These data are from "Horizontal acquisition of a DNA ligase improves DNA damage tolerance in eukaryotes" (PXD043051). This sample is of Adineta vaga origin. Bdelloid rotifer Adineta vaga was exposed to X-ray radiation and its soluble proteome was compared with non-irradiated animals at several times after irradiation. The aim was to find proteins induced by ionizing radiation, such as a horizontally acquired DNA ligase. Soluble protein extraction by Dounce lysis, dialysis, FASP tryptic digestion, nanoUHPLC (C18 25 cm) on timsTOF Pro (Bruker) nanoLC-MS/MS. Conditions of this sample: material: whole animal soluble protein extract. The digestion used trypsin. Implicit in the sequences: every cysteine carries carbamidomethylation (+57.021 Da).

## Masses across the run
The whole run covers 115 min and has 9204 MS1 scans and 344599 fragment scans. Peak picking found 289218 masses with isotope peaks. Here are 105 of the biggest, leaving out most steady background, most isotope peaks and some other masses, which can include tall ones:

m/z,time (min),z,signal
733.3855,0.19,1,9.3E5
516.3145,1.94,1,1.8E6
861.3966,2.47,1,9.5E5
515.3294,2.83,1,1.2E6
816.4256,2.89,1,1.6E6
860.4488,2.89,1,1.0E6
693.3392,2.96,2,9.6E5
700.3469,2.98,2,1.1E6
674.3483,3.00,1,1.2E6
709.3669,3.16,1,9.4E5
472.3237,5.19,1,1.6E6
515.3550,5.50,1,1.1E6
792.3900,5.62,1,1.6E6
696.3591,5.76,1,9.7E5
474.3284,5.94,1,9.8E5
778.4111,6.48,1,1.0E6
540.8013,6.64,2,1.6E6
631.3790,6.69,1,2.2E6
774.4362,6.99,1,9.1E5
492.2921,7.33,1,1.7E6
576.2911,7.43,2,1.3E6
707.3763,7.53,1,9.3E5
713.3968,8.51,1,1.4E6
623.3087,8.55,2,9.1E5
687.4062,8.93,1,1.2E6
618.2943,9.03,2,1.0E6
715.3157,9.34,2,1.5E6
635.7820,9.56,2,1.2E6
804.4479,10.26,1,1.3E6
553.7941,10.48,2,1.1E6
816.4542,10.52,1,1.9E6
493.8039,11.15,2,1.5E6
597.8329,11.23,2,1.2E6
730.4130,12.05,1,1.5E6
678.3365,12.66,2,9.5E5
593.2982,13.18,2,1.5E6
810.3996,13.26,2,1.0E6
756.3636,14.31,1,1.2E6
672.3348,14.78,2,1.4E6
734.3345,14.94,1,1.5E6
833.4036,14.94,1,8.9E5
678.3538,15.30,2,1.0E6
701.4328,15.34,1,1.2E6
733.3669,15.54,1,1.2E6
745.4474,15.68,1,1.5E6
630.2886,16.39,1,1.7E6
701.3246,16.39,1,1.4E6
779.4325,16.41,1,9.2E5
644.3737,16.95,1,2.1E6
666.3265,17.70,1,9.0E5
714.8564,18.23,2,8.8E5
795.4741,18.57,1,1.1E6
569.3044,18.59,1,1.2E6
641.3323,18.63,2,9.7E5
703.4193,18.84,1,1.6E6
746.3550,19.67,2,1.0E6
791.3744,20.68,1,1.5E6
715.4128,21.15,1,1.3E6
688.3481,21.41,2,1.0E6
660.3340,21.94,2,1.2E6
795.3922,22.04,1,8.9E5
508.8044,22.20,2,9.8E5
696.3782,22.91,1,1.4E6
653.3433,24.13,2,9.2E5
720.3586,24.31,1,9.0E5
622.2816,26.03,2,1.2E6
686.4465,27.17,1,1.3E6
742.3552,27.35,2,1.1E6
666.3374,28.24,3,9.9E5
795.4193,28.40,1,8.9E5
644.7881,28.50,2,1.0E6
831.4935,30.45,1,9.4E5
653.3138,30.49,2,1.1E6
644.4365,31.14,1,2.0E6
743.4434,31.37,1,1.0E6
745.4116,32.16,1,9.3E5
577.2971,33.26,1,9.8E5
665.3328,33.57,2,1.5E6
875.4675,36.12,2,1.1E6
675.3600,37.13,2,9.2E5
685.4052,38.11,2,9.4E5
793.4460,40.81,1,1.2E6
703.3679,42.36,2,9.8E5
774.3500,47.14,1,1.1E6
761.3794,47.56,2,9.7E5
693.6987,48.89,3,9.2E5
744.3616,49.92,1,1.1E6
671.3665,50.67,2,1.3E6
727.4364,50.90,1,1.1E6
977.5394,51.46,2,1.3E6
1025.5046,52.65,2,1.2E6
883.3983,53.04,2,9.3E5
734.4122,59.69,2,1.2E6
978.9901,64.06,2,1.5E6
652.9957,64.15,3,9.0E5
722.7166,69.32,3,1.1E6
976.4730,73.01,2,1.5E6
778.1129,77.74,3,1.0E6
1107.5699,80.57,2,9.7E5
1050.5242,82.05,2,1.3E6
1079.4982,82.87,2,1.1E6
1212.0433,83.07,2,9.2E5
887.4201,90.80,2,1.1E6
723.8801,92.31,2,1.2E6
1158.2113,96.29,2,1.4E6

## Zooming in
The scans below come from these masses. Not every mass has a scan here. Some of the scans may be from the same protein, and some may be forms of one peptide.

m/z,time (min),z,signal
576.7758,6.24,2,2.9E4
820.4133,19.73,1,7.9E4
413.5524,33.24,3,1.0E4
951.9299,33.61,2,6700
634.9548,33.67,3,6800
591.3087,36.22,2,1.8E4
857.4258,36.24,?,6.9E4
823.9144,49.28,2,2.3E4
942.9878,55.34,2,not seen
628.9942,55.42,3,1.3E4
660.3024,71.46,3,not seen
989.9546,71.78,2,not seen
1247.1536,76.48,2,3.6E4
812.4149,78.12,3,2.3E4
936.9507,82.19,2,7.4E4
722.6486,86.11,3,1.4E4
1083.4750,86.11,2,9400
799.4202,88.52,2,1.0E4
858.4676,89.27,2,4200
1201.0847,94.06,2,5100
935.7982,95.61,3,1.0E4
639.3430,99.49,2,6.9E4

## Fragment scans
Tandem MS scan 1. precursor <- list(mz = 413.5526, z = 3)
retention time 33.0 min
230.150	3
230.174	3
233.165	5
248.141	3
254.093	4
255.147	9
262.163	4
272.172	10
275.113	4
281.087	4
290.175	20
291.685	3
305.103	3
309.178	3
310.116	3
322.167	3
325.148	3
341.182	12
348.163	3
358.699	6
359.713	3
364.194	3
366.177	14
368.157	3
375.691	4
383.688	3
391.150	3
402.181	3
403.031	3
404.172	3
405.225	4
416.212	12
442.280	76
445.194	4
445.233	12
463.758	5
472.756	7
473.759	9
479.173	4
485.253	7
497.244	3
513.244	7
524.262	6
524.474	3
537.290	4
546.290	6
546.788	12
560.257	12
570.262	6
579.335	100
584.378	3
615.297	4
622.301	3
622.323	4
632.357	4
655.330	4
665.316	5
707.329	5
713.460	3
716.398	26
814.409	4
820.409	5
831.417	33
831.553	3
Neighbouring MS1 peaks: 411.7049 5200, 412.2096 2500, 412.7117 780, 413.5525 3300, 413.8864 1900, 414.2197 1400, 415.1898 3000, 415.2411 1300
Peptide matches:
1) FFIDHHGIPR 99%
Peaks accounted for:
* 255.147 = y2-NH3
* 272.172 = y2
* 290.175 = y5^2
* 358.699 = y6^2
* 366.177 = internal IDH
* 405.225 = internal HGIP
* 416.212 = y7^2
* 442.280 = y4
* 445.233 = internal HHGI
* 463.758 = y8-H2O^2
* 472.756 = y8^2
* 513.244 = internal FIDH
* 537.290 = y9-H2O^2
* 546.290 = y9^2
* 579.335 = y5
* 716.398 = y6
* 814.409 = y7-NH3
* 831.417 = y7

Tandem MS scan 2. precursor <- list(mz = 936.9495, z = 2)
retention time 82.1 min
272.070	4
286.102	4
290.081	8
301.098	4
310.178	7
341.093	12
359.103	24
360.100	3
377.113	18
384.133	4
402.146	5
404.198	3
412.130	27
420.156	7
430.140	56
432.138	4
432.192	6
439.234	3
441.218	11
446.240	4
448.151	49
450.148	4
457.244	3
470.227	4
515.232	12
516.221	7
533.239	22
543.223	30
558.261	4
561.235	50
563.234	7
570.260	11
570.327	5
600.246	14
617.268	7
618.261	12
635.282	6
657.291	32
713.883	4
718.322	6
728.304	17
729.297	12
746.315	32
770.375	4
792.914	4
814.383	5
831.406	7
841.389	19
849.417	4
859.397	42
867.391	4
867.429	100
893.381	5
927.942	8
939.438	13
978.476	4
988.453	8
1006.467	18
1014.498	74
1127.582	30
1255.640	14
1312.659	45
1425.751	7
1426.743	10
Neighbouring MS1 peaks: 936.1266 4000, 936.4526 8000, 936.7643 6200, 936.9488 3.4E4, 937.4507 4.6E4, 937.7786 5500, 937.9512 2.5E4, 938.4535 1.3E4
Peptide matches: no reliable match

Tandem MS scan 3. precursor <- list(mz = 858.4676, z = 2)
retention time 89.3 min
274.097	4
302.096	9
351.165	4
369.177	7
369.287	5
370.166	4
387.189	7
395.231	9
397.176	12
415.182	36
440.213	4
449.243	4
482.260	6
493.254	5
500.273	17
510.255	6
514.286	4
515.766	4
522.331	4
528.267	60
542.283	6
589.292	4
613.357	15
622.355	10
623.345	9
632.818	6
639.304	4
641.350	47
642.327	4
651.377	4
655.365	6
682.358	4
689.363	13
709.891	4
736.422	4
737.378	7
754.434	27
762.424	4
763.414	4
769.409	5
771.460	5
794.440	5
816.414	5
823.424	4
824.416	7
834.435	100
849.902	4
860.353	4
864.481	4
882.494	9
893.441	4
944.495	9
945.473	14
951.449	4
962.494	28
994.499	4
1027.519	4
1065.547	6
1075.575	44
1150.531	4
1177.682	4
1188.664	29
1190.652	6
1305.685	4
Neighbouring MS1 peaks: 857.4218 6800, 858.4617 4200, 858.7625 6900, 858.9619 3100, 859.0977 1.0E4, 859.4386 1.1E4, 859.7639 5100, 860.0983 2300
Peptide matches: none found

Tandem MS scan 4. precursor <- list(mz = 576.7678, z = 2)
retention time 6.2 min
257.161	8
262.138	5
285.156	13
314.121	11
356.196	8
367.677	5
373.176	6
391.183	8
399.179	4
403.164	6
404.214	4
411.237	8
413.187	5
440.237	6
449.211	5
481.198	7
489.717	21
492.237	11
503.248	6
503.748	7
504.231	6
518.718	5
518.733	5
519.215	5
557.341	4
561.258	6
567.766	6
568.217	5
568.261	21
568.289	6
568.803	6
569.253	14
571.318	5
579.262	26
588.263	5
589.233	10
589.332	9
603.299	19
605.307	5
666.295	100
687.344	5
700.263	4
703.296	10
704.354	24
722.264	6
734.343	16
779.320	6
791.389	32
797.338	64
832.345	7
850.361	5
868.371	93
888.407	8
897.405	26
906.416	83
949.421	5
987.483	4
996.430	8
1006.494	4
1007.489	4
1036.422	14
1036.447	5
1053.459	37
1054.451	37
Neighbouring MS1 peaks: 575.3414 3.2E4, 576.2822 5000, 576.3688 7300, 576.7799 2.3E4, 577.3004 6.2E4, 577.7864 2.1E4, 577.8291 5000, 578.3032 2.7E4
Peptide matches:
1) VGQAMSSTEDK 99%
Peaks accounted for:
* 257.161 = a3
* 262.138 = y2
* 285.156 = b3
* 356.196 = b4
* 373.176 = y3-H2O
* 391.183 = y3
* 399.179 = y7^2
* 489.717 = y9-H2O^2
* 492.237 = y4
* 518.718 = y10-NH3^2
* 519.215 = y10-NH3^2 isotope
* 561.258 = y5-H2O
* 567.766 = precursor-H2O^2
* 568.261 = precursor-NH3^2
* 579.262 = y5
* 666.295 = y6
* 779.320 = y7-H2O
* 797.338 = y7
* 850.361 = y8-H2O
* 868.371 = y8
* 996.430 = y9
* 1036.422 = y10-NH3
* 1053.459 = y10

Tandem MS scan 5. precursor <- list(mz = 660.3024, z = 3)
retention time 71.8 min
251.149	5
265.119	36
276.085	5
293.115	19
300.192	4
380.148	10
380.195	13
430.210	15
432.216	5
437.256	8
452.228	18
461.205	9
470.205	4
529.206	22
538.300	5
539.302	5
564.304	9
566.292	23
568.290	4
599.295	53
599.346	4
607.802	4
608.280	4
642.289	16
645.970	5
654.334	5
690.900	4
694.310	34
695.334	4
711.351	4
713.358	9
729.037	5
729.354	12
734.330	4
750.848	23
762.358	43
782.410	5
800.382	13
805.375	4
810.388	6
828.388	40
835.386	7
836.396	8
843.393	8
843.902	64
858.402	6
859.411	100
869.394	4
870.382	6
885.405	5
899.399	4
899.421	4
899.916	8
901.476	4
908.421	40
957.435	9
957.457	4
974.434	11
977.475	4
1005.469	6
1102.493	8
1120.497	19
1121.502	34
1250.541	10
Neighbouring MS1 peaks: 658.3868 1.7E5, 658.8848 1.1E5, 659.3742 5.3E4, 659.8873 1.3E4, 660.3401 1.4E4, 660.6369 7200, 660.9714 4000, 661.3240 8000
Peptide matches:
1) YESVIHEFDPYFNYR 99%
Peaks accounted for:
* 251.149 = internal IH
* 265.119 = a2
* 293.115 = b2
* 300.192 = internal SVI
* 380.148 = b3
* 380.195 = internal IHE
* 430.210 = y6^2
* 452.228 = y3
* 461.205 = b4-H2O
* 529.206 = internal HEFD
* 599.295 = y4
* 694.310 = y10^2
* 711.351 = b6-H2O
* 729.354 = b6
* 750.848 = y11^2
* 762.358 = y5
* 800.382 = y12^2
* 835.386 = y13-NH3^2
* 843.902 = y13^2
* 858.402 = b7
* 859.411 = y6
* 899.421 = y14-H2O^2
* 899.916 = y14-NH3^2
* 908.421 = y14^2
* 974.434 = y7
* 977.475 = a8
* 1005.469 = b8
* 1102.493 = b9-H2O
* 1120.497 = b9
* 1121.502 = y8
* 1250.541 = y9

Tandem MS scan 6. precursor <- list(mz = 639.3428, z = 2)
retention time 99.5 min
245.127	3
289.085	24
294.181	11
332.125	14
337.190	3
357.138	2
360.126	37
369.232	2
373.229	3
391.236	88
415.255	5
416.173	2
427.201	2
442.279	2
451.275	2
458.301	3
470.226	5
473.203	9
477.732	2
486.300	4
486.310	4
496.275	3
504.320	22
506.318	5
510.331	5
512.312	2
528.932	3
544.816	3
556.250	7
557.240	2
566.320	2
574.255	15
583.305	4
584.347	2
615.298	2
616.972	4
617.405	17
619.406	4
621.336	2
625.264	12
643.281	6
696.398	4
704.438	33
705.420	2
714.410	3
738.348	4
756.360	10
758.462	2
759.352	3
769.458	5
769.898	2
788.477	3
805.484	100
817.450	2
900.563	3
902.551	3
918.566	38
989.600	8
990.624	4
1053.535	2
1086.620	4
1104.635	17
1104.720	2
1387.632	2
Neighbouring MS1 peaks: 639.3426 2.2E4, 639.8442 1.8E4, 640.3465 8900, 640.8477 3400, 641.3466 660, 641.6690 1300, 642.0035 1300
Peptide matches:
1) (ac)-MDALTSILPFK 99%
Peaks accounted for:
* 245.127 = internal PF
* 289.085 = b2
* 294.181 = y2
* 332.125 = a3
* 360.126 = b3
* 391.236 = y3
* 415.255 = internal LTSI
* 451.275 = y8-NH3^2
* 473.203 = b4
* 486.300 = y9-H2O^2
* 486.310 = y4-H2O
* 504.320 = y4
* 556.250 = b5-H2O
* 574.255 = b5
* 617.405 = y5
* 643.281 = b6-H2O
* 704.438 = y6
* 756.360 = b7-H2O
* 805.484 = y7
* 900.563 = y8-H2O
* 918.566 = y8
* 989.600 = y9
* 1086.620 = y10-H2O
* 1104.635 = y10

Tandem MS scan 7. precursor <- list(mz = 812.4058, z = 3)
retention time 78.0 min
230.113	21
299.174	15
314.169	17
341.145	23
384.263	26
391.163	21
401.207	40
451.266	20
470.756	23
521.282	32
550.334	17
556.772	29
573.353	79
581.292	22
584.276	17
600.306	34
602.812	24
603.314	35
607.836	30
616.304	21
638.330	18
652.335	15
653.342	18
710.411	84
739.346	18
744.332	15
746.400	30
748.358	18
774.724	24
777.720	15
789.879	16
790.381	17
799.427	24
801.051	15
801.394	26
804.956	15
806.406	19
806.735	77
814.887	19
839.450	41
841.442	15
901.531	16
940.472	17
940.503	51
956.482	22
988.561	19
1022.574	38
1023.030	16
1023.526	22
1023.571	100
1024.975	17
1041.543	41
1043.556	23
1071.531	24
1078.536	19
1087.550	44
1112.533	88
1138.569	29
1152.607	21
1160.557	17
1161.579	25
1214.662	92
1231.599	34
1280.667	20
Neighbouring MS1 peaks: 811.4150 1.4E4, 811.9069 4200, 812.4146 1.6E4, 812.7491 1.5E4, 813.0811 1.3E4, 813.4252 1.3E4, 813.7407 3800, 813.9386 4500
Peptide matches: unknown

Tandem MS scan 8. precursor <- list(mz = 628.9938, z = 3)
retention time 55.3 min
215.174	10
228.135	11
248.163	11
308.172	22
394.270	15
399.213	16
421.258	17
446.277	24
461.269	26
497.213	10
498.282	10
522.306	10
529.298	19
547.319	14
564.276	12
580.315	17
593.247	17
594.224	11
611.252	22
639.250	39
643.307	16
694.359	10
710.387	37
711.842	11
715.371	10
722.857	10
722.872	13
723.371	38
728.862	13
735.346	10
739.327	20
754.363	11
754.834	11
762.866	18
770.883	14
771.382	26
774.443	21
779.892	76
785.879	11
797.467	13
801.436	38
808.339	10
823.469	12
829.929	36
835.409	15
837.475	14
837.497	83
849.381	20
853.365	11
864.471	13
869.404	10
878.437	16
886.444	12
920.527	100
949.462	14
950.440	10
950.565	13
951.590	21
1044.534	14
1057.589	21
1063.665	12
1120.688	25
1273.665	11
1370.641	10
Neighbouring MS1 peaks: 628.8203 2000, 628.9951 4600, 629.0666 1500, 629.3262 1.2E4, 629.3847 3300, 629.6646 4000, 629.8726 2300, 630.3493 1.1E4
Peptide matches:
1) INVNGNDTHPIYTWLK 99%
Peaks accounted for:
* 228.135 = b2
* 446.277 = y3
* 529.298 = y8^2
* 547.319 = y4
* 694.359 = y11^2
* 710.387 = y5
* 711.842 = b13-NH3^2
* 722.872 = y12^2
* 770.883 = y13-H2O^2
* 771.382 = y13-NH3^2
* 779.892 = y13^2
* 823.469 = y6
* 886.444 = y15^2
* 920.527 = y7
* 1057.589 = y8
* 1273.665 = y10

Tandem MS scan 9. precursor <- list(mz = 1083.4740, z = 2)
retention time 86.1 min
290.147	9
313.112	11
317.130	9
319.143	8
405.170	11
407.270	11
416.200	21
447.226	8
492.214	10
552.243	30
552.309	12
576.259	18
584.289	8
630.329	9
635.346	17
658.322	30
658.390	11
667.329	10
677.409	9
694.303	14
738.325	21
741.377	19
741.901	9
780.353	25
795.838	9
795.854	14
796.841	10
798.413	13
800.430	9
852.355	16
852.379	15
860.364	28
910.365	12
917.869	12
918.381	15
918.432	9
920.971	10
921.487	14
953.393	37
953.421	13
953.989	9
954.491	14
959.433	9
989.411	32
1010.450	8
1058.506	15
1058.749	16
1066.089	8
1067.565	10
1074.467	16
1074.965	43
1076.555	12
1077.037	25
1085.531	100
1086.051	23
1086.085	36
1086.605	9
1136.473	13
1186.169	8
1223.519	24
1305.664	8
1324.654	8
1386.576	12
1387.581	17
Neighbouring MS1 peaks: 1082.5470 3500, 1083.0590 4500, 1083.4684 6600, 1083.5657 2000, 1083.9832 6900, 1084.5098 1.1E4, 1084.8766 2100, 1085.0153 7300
Peptide matches:
1) FLADEGFYSFHNWFDDR 99%
Peaks accounted for:
* 290.147 = y2
* 405.170 = y3
* 447.226 = b4
* 552.243 = y4
* 576.259 = b5
* 738.325 = y5
* 780.353 = b7
* 795.838 = y12^2
* 852.355 = y6
* 860.364 = y13^2
* 917.869 = y14^2
* 953.393 = y15^2
* 989.411 = y7
* 1074.467 = precursor-H2O^2
* 1074.965 = precursor-NH3^2
* 1136.473 = y8
* 1223.519 = y9
* 1386.576 = y10
* 1387.581 = y10 isotope

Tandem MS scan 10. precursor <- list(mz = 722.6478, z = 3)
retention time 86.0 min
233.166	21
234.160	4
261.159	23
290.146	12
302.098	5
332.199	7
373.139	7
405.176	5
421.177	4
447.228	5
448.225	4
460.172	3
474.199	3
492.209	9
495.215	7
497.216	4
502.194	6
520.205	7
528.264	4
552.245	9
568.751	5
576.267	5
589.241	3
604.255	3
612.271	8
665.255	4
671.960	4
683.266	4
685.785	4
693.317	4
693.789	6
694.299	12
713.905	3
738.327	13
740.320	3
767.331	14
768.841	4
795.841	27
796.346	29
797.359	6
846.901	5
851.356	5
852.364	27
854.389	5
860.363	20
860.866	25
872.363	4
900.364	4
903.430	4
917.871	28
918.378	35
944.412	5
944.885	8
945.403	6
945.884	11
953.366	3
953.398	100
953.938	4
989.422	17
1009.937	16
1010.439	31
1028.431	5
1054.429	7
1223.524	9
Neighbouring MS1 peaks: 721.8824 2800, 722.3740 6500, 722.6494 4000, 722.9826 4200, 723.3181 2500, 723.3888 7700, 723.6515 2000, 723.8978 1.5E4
Same neutral mass as scan 9, in a different charge state and at about the same time. Recurring here: that scan's y5, y6, y7, y9, y12^2, y13^2, y14^2 and y15^2.
Peptide matches:
1) FLADEGFYSFHNWFDDR 99%
Peaks accounted for:
* 233.166 = a2
* 261.159 = b2
* 290.146 = y2
* 302.098 = internal DEG
* 332.199 = b3
* 405.176 = y3
* 447.228 = b4
* 495.215 = y7^2
* 552.245 = y4
* 568.751 = y8^2
* 576.267 = b5
* 612.271 = y9^2
* 693.789 = y10^2
* 738.327 = y5
* 767.331 = y11^2
* 795.841 = y12^2
* 796.346 = y12^2 isotope
* 851.356 = y13-H2O^2
* 852.364 = y6
* 860.363 = y13^2
* 860.866 = y13^2 isotope
* 917.871 = y14^2
* 918.378 = y14^2 isotope
* 944.885 = y15-NH3^2
* 953.398 = y15^2
* 989.422 = y7
* 1009.937 = y16^2
* 1010.439 = y16^2 isotope
* 1223.524 = y9

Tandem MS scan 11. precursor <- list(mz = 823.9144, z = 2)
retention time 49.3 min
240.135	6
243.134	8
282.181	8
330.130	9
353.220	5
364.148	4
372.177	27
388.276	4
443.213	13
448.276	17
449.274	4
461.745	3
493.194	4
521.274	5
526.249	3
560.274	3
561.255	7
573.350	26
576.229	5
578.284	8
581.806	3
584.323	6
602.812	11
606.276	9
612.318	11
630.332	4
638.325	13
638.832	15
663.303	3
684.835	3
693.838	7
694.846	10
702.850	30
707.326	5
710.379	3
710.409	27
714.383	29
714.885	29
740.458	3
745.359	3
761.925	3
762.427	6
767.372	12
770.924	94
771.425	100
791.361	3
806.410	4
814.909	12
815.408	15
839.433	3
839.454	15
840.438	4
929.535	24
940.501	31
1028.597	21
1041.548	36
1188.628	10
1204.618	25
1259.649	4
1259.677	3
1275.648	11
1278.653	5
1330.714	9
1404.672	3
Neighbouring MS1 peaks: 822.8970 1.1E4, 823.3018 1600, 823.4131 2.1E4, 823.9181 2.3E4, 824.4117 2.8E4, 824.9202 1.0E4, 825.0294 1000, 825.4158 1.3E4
Peptide matches:
1) LEEAYTTEHWLVR 99%
Peaks accounted for:
* 243.134 = b2
* 330.130 = internal EEA
* 364.148 = internal EAY
* 372.177 = b3
* 443.213 = b4
* 461.745 = y7-H2O^2
* 493.194 = internal EEAY
* 521.274 = y8^2
* 573.350 = y4
* 578.284 = a5
* 602.812 = y9^2
* 606.276 = b5
* 638.325 = y10^2
* 638.832 = y10^2 isotope
* 693.838 = y11-H2O^2
* 702.850 = y11^2
* 707.326 = b6
* 710.409 = y5
* 767.372 = y12^2
* 814.909 = precursor-H2O^2
* 815.408 = precursor-NH3^2
* 839.454 = y6
* 940.501 = y7
* 1041.548 = y8
* 1204.618 = y9
* 1275.648 = y10

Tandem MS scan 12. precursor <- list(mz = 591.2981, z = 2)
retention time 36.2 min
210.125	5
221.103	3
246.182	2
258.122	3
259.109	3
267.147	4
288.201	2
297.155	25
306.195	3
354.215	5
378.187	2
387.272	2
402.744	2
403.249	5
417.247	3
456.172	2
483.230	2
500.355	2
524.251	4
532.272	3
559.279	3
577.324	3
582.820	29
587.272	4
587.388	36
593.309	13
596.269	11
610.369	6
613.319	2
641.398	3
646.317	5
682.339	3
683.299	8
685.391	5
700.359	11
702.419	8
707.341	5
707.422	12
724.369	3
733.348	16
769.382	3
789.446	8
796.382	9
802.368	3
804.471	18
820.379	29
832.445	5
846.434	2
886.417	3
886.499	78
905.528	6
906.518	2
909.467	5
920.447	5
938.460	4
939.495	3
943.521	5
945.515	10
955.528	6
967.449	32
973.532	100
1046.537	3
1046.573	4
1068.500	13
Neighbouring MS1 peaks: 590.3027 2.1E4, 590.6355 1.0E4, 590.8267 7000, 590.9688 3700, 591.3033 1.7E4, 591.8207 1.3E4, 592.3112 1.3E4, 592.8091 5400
Peptide matches:
1) ITFSSNDELR 99%
Peaks accounted for:
* 288.201 = y2
* 417.247 = y3
* 532.272 = y4
* 646.317 = y5
* 733.348 = y6
* 802.368 = y7-H2O
* 820.379 = y7
* 967.449 = y8
* 1068.500 = y9

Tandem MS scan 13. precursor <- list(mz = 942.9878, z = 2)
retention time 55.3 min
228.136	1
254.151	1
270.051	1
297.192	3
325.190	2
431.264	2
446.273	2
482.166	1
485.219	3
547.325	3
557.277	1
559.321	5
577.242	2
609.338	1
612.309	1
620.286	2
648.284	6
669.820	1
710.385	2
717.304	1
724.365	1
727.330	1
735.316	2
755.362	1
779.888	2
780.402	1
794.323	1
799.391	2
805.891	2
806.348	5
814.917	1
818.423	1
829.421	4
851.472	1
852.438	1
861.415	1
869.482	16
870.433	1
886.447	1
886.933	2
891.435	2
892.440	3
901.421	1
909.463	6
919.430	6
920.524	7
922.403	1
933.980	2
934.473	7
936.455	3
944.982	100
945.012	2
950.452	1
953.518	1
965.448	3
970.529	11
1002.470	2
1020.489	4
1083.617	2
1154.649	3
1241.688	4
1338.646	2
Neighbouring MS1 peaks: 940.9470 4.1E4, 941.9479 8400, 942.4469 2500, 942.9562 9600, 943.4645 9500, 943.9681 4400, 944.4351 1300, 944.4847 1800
Same neutral mass as scan 8, at another charge and at about the same time. Shared peaks include that scan's b2, y3, y4, y5, y7, y13^2 and y15^2.
Peptide matches:
1) INVNGNDTHPIYTWLK 99%
Peaks accounted for:
* 228.136 = b2
* 446.273 = y3
* 547.325 = y4
* 612.309 = b6
* 669.820 = b12^2
* 710.385 = y5
* 727.330 = b7
* 779.888 = y13^2
* 829.421 = y14^2
* 861.415 = b15-NH3^2
* 886.447 = y15^2
* 920.524 = y7
* 933.980 = precursor-H2O^2
* 934.473 = precursor-NH3^2
* 965.448 = b9
* 1338.646 = b12

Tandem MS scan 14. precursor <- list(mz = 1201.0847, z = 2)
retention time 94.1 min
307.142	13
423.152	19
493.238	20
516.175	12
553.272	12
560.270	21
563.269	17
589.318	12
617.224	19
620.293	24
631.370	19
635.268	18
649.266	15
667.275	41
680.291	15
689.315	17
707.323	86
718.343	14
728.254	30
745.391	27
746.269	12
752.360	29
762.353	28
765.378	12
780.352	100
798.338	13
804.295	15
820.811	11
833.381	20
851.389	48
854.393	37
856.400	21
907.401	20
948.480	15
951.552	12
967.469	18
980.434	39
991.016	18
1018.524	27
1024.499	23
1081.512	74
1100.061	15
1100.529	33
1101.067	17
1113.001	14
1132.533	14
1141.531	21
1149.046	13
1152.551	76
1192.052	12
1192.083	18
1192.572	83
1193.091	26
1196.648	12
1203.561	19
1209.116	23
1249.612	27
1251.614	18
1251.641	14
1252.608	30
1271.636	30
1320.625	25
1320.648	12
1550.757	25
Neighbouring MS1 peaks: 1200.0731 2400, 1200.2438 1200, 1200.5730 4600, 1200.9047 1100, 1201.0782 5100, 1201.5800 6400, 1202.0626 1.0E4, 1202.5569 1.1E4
Peptide matches:
1) SDYGPFLAEGIVAGGLFSGADETK 99%
Peaks accounted for:
* 423.152 = b4
* 563.269 = y5
* 620.293 = y6
* 649.266 = b6-H2O
* 667.275 = b6
* 689.315 = y7-H2O
* 707.323 = y7
* 752.360 = a7
* 762.353 = b7-H2O
* 780.352 = b7
* 833.381 = b8-H2O
* 851.389 = b8
* 854.393 = y8
* 967.469 = y9
* 980.434 = b9
* 1018.524 = y21^2
* 1024.499 = y10
* 1081.512 = y11
* 1100.061 = y22^2
* 1132.533 = b11-H2O
* 1149.046 = y23-NH3^2
* 1152.551 = y12
* 1192.083 = precursor-H2O^2
* 1192.572 = precursor-NH3^2
* 1249.612 = b12
* 1251.614 = y13
* 1320.648 = b13
* 1550.757 = y16

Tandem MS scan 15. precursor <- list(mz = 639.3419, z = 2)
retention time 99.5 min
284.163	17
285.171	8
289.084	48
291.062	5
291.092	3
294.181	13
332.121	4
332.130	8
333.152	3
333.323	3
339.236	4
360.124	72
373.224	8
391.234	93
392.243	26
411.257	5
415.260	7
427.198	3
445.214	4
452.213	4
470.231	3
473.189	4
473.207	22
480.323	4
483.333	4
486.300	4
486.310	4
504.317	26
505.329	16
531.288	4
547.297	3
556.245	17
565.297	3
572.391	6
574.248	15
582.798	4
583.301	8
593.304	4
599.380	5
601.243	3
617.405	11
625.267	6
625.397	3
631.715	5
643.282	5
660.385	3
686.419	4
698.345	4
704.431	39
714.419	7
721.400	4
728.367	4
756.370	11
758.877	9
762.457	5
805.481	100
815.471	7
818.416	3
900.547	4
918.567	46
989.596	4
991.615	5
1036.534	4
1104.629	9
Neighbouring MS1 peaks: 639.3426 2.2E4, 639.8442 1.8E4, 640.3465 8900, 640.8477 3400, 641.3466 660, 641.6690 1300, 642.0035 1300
Same precursor as scan 6 and at about the same time. Recurring here: scan 6's y3, y4, y5, y6, y7, y8, y9 and y10.
Peptide matches:
1) (ac)-MDALTSILPFK 99%
Peaks accounted for:
* 289.084 = b2
* 294.181 = y2
* 332.130 = a3
* 360.124 = b3
* 373.224 = y3-H2O
* 391.234 = y3
* 411.257 = internal SILP
* 445.214 = a4
* 473.207 = b4
* 486.300 = y9-H2O^2
* 486.310 = y4-H2O
* 504.317 = y4
* 556.245 = b5-H2O
* 574.248 = b5
* 617.405 = y5
* 643.282 = b6-H2O
* 686.419 = y6-H2O
* 704.431 = y6
* 756.370 = b7-H2O
* 805.481 = y7
* 900.547 = y8-H2O
* 918.567 = y8
* 989.596 = y9
* 1104.629 = y10

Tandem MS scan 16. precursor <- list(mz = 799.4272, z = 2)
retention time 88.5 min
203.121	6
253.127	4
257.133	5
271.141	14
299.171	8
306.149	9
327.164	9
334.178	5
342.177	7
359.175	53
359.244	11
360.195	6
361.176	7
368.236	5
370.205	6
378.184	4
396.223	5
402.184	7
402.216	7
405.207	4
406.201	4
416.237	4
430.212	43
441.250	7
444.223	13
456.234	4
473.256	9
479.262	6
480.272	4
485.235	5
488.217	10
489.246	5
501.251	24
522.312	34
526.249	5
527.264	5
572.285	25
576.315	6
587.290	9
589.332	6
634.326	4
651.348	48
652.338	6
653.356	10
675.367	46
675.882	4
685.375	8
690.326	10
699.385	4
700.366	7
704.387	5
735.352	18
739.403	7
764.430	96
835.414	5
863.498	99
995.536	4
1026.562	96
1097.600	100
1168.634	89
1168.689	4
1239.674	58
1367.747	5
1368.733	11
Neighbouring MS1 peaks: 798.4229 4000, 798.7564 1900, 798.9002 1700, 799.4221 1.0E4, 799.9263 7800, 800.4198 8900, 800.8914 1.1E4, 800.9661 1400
Peptide matches: no peptide assigned

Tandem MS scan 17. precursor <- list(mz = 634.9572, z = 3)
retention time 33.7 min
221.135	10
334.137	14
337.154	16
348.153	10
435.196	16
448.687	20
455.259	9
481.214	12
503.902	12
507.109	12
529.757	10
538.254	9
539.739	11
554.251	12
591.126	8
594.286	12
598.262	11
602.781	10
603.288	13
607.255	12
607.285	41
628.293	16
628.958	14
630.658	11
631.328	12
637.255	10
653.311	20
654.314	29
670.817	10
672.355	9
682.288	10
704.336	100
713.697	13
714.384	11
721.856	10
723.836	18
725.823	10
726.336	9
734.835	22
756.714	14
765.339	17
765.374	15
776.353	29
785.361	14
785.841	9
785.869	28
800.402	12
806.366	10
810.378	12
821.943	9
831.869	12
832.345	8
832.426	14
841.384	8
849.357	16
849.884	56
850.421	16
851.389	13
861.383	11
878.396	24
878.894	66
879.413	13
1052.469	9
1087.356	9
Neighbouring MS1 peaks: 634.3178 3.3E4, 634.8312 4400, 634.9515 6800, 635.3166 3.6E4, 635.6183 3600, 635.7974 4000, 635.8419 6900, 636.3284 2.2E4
Peptide matches:
1) FGETYTEQDKPPGYDR 99%
Peaks accounted for:
* 334.137 = b3
* 435.196 = b4
* 529.757 = y9-NH3^2
* 538.254 = y9^2
* 598.262 = b5
* 602.781 = y10^2
* 603.288 = y10^2 isotope
* 607.285 = y5
* 628.958 = precursor-H2O^3
* 653.311 = y11^2
* 704.336 = y6
* 725.823 = b13^2
* 726.336 = y12-NH3^2
* 734.835 = y12^2
* 776.353 = y13-H2O^2
* 785.361 = y13^2
* 832.426 = y7
* 841.384 = y14-NH3^2
* 849.884 = y14^2
* 878.396 = y15^2

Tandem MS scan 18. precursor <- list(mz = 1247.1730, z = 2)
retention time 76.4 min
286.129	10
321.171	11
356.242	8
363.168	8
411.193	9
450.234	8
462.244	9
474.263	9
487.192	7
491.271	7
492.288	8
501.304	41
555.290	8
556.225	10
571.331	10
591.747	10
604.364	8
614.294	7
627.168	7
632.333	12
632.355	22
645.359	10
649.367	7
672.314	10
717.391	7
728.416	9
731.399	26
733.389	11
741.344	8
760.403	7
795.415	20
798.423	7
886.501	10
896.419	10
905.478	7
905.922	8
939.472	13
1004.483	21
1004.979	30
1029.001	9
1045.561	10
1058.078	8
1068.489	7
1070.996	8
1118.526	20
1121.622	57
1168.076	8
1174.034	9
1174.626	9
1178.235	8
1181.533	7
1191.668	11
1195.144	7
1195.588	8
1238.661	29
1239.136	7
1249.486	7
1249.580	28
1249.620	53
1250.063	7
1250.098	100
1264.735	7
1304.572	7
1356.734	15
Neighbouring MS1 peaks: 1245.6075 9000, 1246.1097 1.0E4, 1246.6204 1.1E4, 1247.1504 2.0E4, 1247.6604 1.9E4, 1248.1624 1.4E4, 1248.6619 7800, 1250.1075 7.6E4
Peptide matches: unidentified

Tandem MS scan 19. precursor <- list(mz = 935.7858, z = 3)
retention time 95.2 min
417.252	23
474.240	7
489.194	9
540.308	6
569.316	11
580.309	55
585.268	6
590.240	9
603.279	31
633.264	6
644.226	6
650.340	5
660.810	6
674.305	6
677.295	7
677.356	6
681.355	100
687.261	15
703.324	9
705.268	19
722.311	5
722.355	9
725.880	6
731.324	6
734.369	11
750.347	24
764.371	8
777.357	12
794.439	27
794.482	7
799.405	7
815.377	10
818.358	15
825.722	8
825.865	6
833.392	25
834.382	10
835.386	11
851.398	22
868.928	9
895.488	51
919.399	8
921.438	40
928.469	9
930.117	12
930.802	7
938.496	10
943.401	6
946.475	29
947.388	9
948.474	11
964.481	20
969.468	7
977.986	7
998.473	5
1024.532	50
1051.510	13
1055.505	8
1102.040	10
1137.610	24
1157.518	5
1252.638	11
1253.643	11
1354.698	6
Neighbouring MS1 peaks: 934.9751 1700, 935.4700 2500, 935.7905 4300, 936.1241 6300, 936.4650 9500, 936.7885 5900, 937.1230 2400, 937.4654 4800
Peptide matches:
1) MM(ox)ASTILSLSQVGIHENNDEIPFDK 25%
2) M(ox)MASTILSLSQVGIHENNDEIPFDK 25%
Localization is not certain.
Peaks accounted for (top candidate):
* 633.264 = b6-H2O
* 764.371 = b7
* 833.392 = b8-H2O
* 851.398 = b8
* 868.928 = y15-H2O^2
* 921.438 = y16^2
* 930.117 = precursor-NH3^3
* 946.475 = b9-H2O
* 964.481 = b9
* 969.468 = y17-NH3^2
* 977.986 = y17^2
* 1051.510 = b10

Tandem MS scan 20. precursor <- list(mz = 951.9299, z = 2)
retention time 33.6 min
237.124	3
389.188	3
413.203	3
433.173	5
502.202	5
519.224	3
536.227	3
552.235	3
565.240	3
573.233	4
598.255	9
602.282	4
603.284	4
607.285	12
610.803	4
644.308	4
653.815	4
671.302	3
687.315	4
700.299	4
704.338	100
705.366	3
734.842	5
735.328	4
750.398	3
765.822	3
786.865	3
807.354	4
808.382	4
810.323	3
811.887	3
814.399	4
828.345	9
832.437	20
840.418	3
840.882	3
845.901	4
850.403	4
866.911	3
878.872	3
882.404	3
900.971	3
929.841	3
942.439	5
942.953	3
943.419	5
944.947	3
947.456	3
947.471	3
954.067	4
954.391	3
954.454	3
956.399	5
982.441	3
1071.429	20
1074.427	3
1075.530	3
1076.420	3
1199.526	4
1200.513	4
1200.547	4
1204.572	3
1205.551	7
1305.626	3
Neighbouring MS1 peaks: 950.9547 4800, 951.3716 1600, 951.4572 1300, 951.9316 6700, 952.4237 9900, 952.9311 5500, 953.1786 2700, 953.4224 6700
Same neutral mass as scan 17, at another charge and at about the same time. Recurring here: scan 17's b5, y5, y6, y7 and y12^2.
Peptide matches:
1) FGETYTEQDKPPGYDR 99%
Peaks accounted for:
* 433.173 = internal PGYD
* 598.255 = b5
* 607.285 = y5
* 644.308 = y11-H2O^2
* 687.315 = y6-NH3
* 704.338 = y6
* 734.842 = y12^2
* 807.354 = b14^2
* 810.323 = b7-H2O
* 828.345 = b7
* 832.437 = y7
* 840.882 = y14-H2O^2
* 943.419 = precursor-NH3^2
* 947.456 = y8
* 956.399 = b8
* 1071.429 = b9
* 1075.530 = y9
* 1199.526 = b10
* 1204.572 = y10
* 1305.626 = y11

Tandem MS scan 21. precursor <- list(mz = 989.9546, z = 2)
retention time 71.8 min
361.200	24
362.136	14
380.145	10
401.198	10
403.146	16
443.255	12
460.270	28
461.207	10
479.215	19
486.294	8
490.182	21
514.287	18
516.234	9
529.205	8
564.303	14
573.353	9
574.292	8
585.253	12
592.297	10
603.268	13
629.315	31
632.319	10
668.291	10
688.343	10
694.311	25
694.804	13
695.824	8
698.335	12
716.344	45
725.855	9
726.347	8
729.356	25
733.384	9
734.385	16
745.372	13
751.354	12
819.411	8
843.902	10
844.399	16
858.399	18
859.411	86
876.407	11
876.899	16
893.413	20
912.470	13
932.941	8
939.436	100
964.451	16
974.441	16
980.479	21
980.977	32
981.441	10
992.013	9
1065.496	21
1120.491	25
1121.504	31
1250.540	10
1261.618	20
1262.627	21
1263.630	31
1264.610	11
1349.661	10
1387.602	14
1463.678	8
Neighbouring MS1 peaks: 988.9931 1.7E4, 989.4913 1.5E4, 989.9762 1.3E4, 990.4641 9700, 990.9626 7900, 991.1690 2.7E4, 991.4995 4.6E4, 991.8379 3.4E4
Same neutral mass as scan 5, in a different charge state and at about the same time. The peaks in common include scan 5's b7, b9, y6, y7, y8, y9, y10^2 and y13^2.
Peptide matches:
1) YESVIHEFDPYFNYR 99%
Peaks accounted for:
* 362.136 = b3-H2O
* 380.145 = b3
* 461.207 = b4-H2O
* 479.215 = b4
* 529.205 = internal HEFD
* 564.303 = a5
* 574.292 = b5-H2O
* 592.297 = b5
* 694.311 = y10^2
* 729.356 = b6
* 843.902 = y13^2
* 844.399 = y13^2 isotope
* 858.399 = b7
* 859.411 = y6
* 974.441 = y7
* 981.441 = precursor-NH3^2
* 1120.491 = b9
* 1121.504 = y8
* 1250.540 = y9
* 1387.602 = y10

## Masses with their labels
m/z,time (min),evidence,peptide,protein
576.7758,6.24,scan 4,VGQAMSSTEDK,Dolichyl-diphosphooligosaccharide--protein glycosyltransferase subunit STT3A (A0A813PYL8)
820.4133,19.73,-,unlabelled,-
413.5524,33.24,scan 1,FFIDHHGIPR,Glutathione peroxidase (A0A814VDP0)
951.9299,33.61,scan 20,FGETYTEQDKPPGYDR,Dolichyl-diphosphooligosaccharide--protein glycosyltransferase subunit STT3A (A0A813PYL8)
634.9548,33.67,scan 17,FGETYTEQDKPPGYDR,Dolichyl-diphosphooligosaccharide--protein glycosyltransferase subunit STT3A (A0A813PYL8)
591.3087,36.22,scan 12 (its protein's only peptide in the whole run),ITFSSNDELR,Sequestosome-1 (A0A815H0L8) (rests on one peptide)
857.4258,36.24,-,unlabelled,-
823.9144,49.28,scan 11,LEEAYTTEHWLVR,Dolichyl-diphosphooligosaccharide--protein glycosyltransferase subunit STT3A (A0A813PYL8)
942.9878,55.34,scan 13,INVNGNDTHPIYTWLK,Glutathione peroxidase (A0A814VDP0)
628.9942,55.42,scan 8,INVNGNDTHPIYTWLK,Glutathione peroxidase (A0A814VDP0)
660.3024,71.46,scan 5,YESVIHEFDPYFNYR,Dolichyl-diphosphooligosaccharide--protein glycosyltransferase subunit STT3A (A0A813PYL8)
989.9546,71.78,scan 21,YESVIHEFDPYFNYR,Dolichyl-diphosphooligosaccharide--protein glycosyltransferase subunit STT3A (A0A813PYL8)
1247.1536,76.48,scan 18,unlabelled,-
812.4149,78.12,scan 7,unlabelled,-
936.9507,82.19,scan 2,unlabelled,-
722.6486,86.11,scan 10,FLADEGFYSFHNWFDDR,Dolichyl-diphosphooligosaccharide--protein glycosyltransferase subunit STT3A (A0A813PYL8)
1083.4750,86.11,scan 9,FLADEGFYSFHNWFDDR,Dolichyl-diphosphooligosaccharide--protein glycosyltransferase subunit STT3A (A0A813PYL8)
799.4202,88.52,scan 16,unlabelled,-
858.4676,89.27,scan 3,unlabelled,-
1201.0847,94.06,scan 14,SDYGPFLAEGIVAGGLFSGADETK,Peptide hydrolase (A0A814F4Y6)
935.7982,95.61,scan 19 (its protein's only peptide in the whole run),MM(ox)ASTILSLSQVGIHENNDEIPFDK (only a guess),"ABC transporter domain-containing protein (A0A814J292), if the peptide is right (rests on one peptide)"
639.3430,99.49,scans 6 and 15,(ac)-MDALTSILPFK,Dolichyl-diphosphooligosaccharide--protein glycosyltransferase subunit STT3A (A0A813PYL8)

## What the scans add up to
- Scans 1, 8 and 13: 2 peptides of Glutathione peroxidase (BJG266_LOCUS26105, A0A814VDP0, Adineta steineri). These scans cover residues 111-126 and 141-150 of its 178 residues.
- Scans 4, 5, 6, 9, 10, 11, 15, 17, 20 and 21: 6 peptides of Dolichyl-diphosphooligosaccharide--protein glycosyltransferase subunit STT3A (EDS130_LOCUS2669, A0A813PYL8, Adineta ricciae). These scans cover residues 1-11, 50-64, 68-84, 575-585, 667-682 and 698-710 of its 723 residues.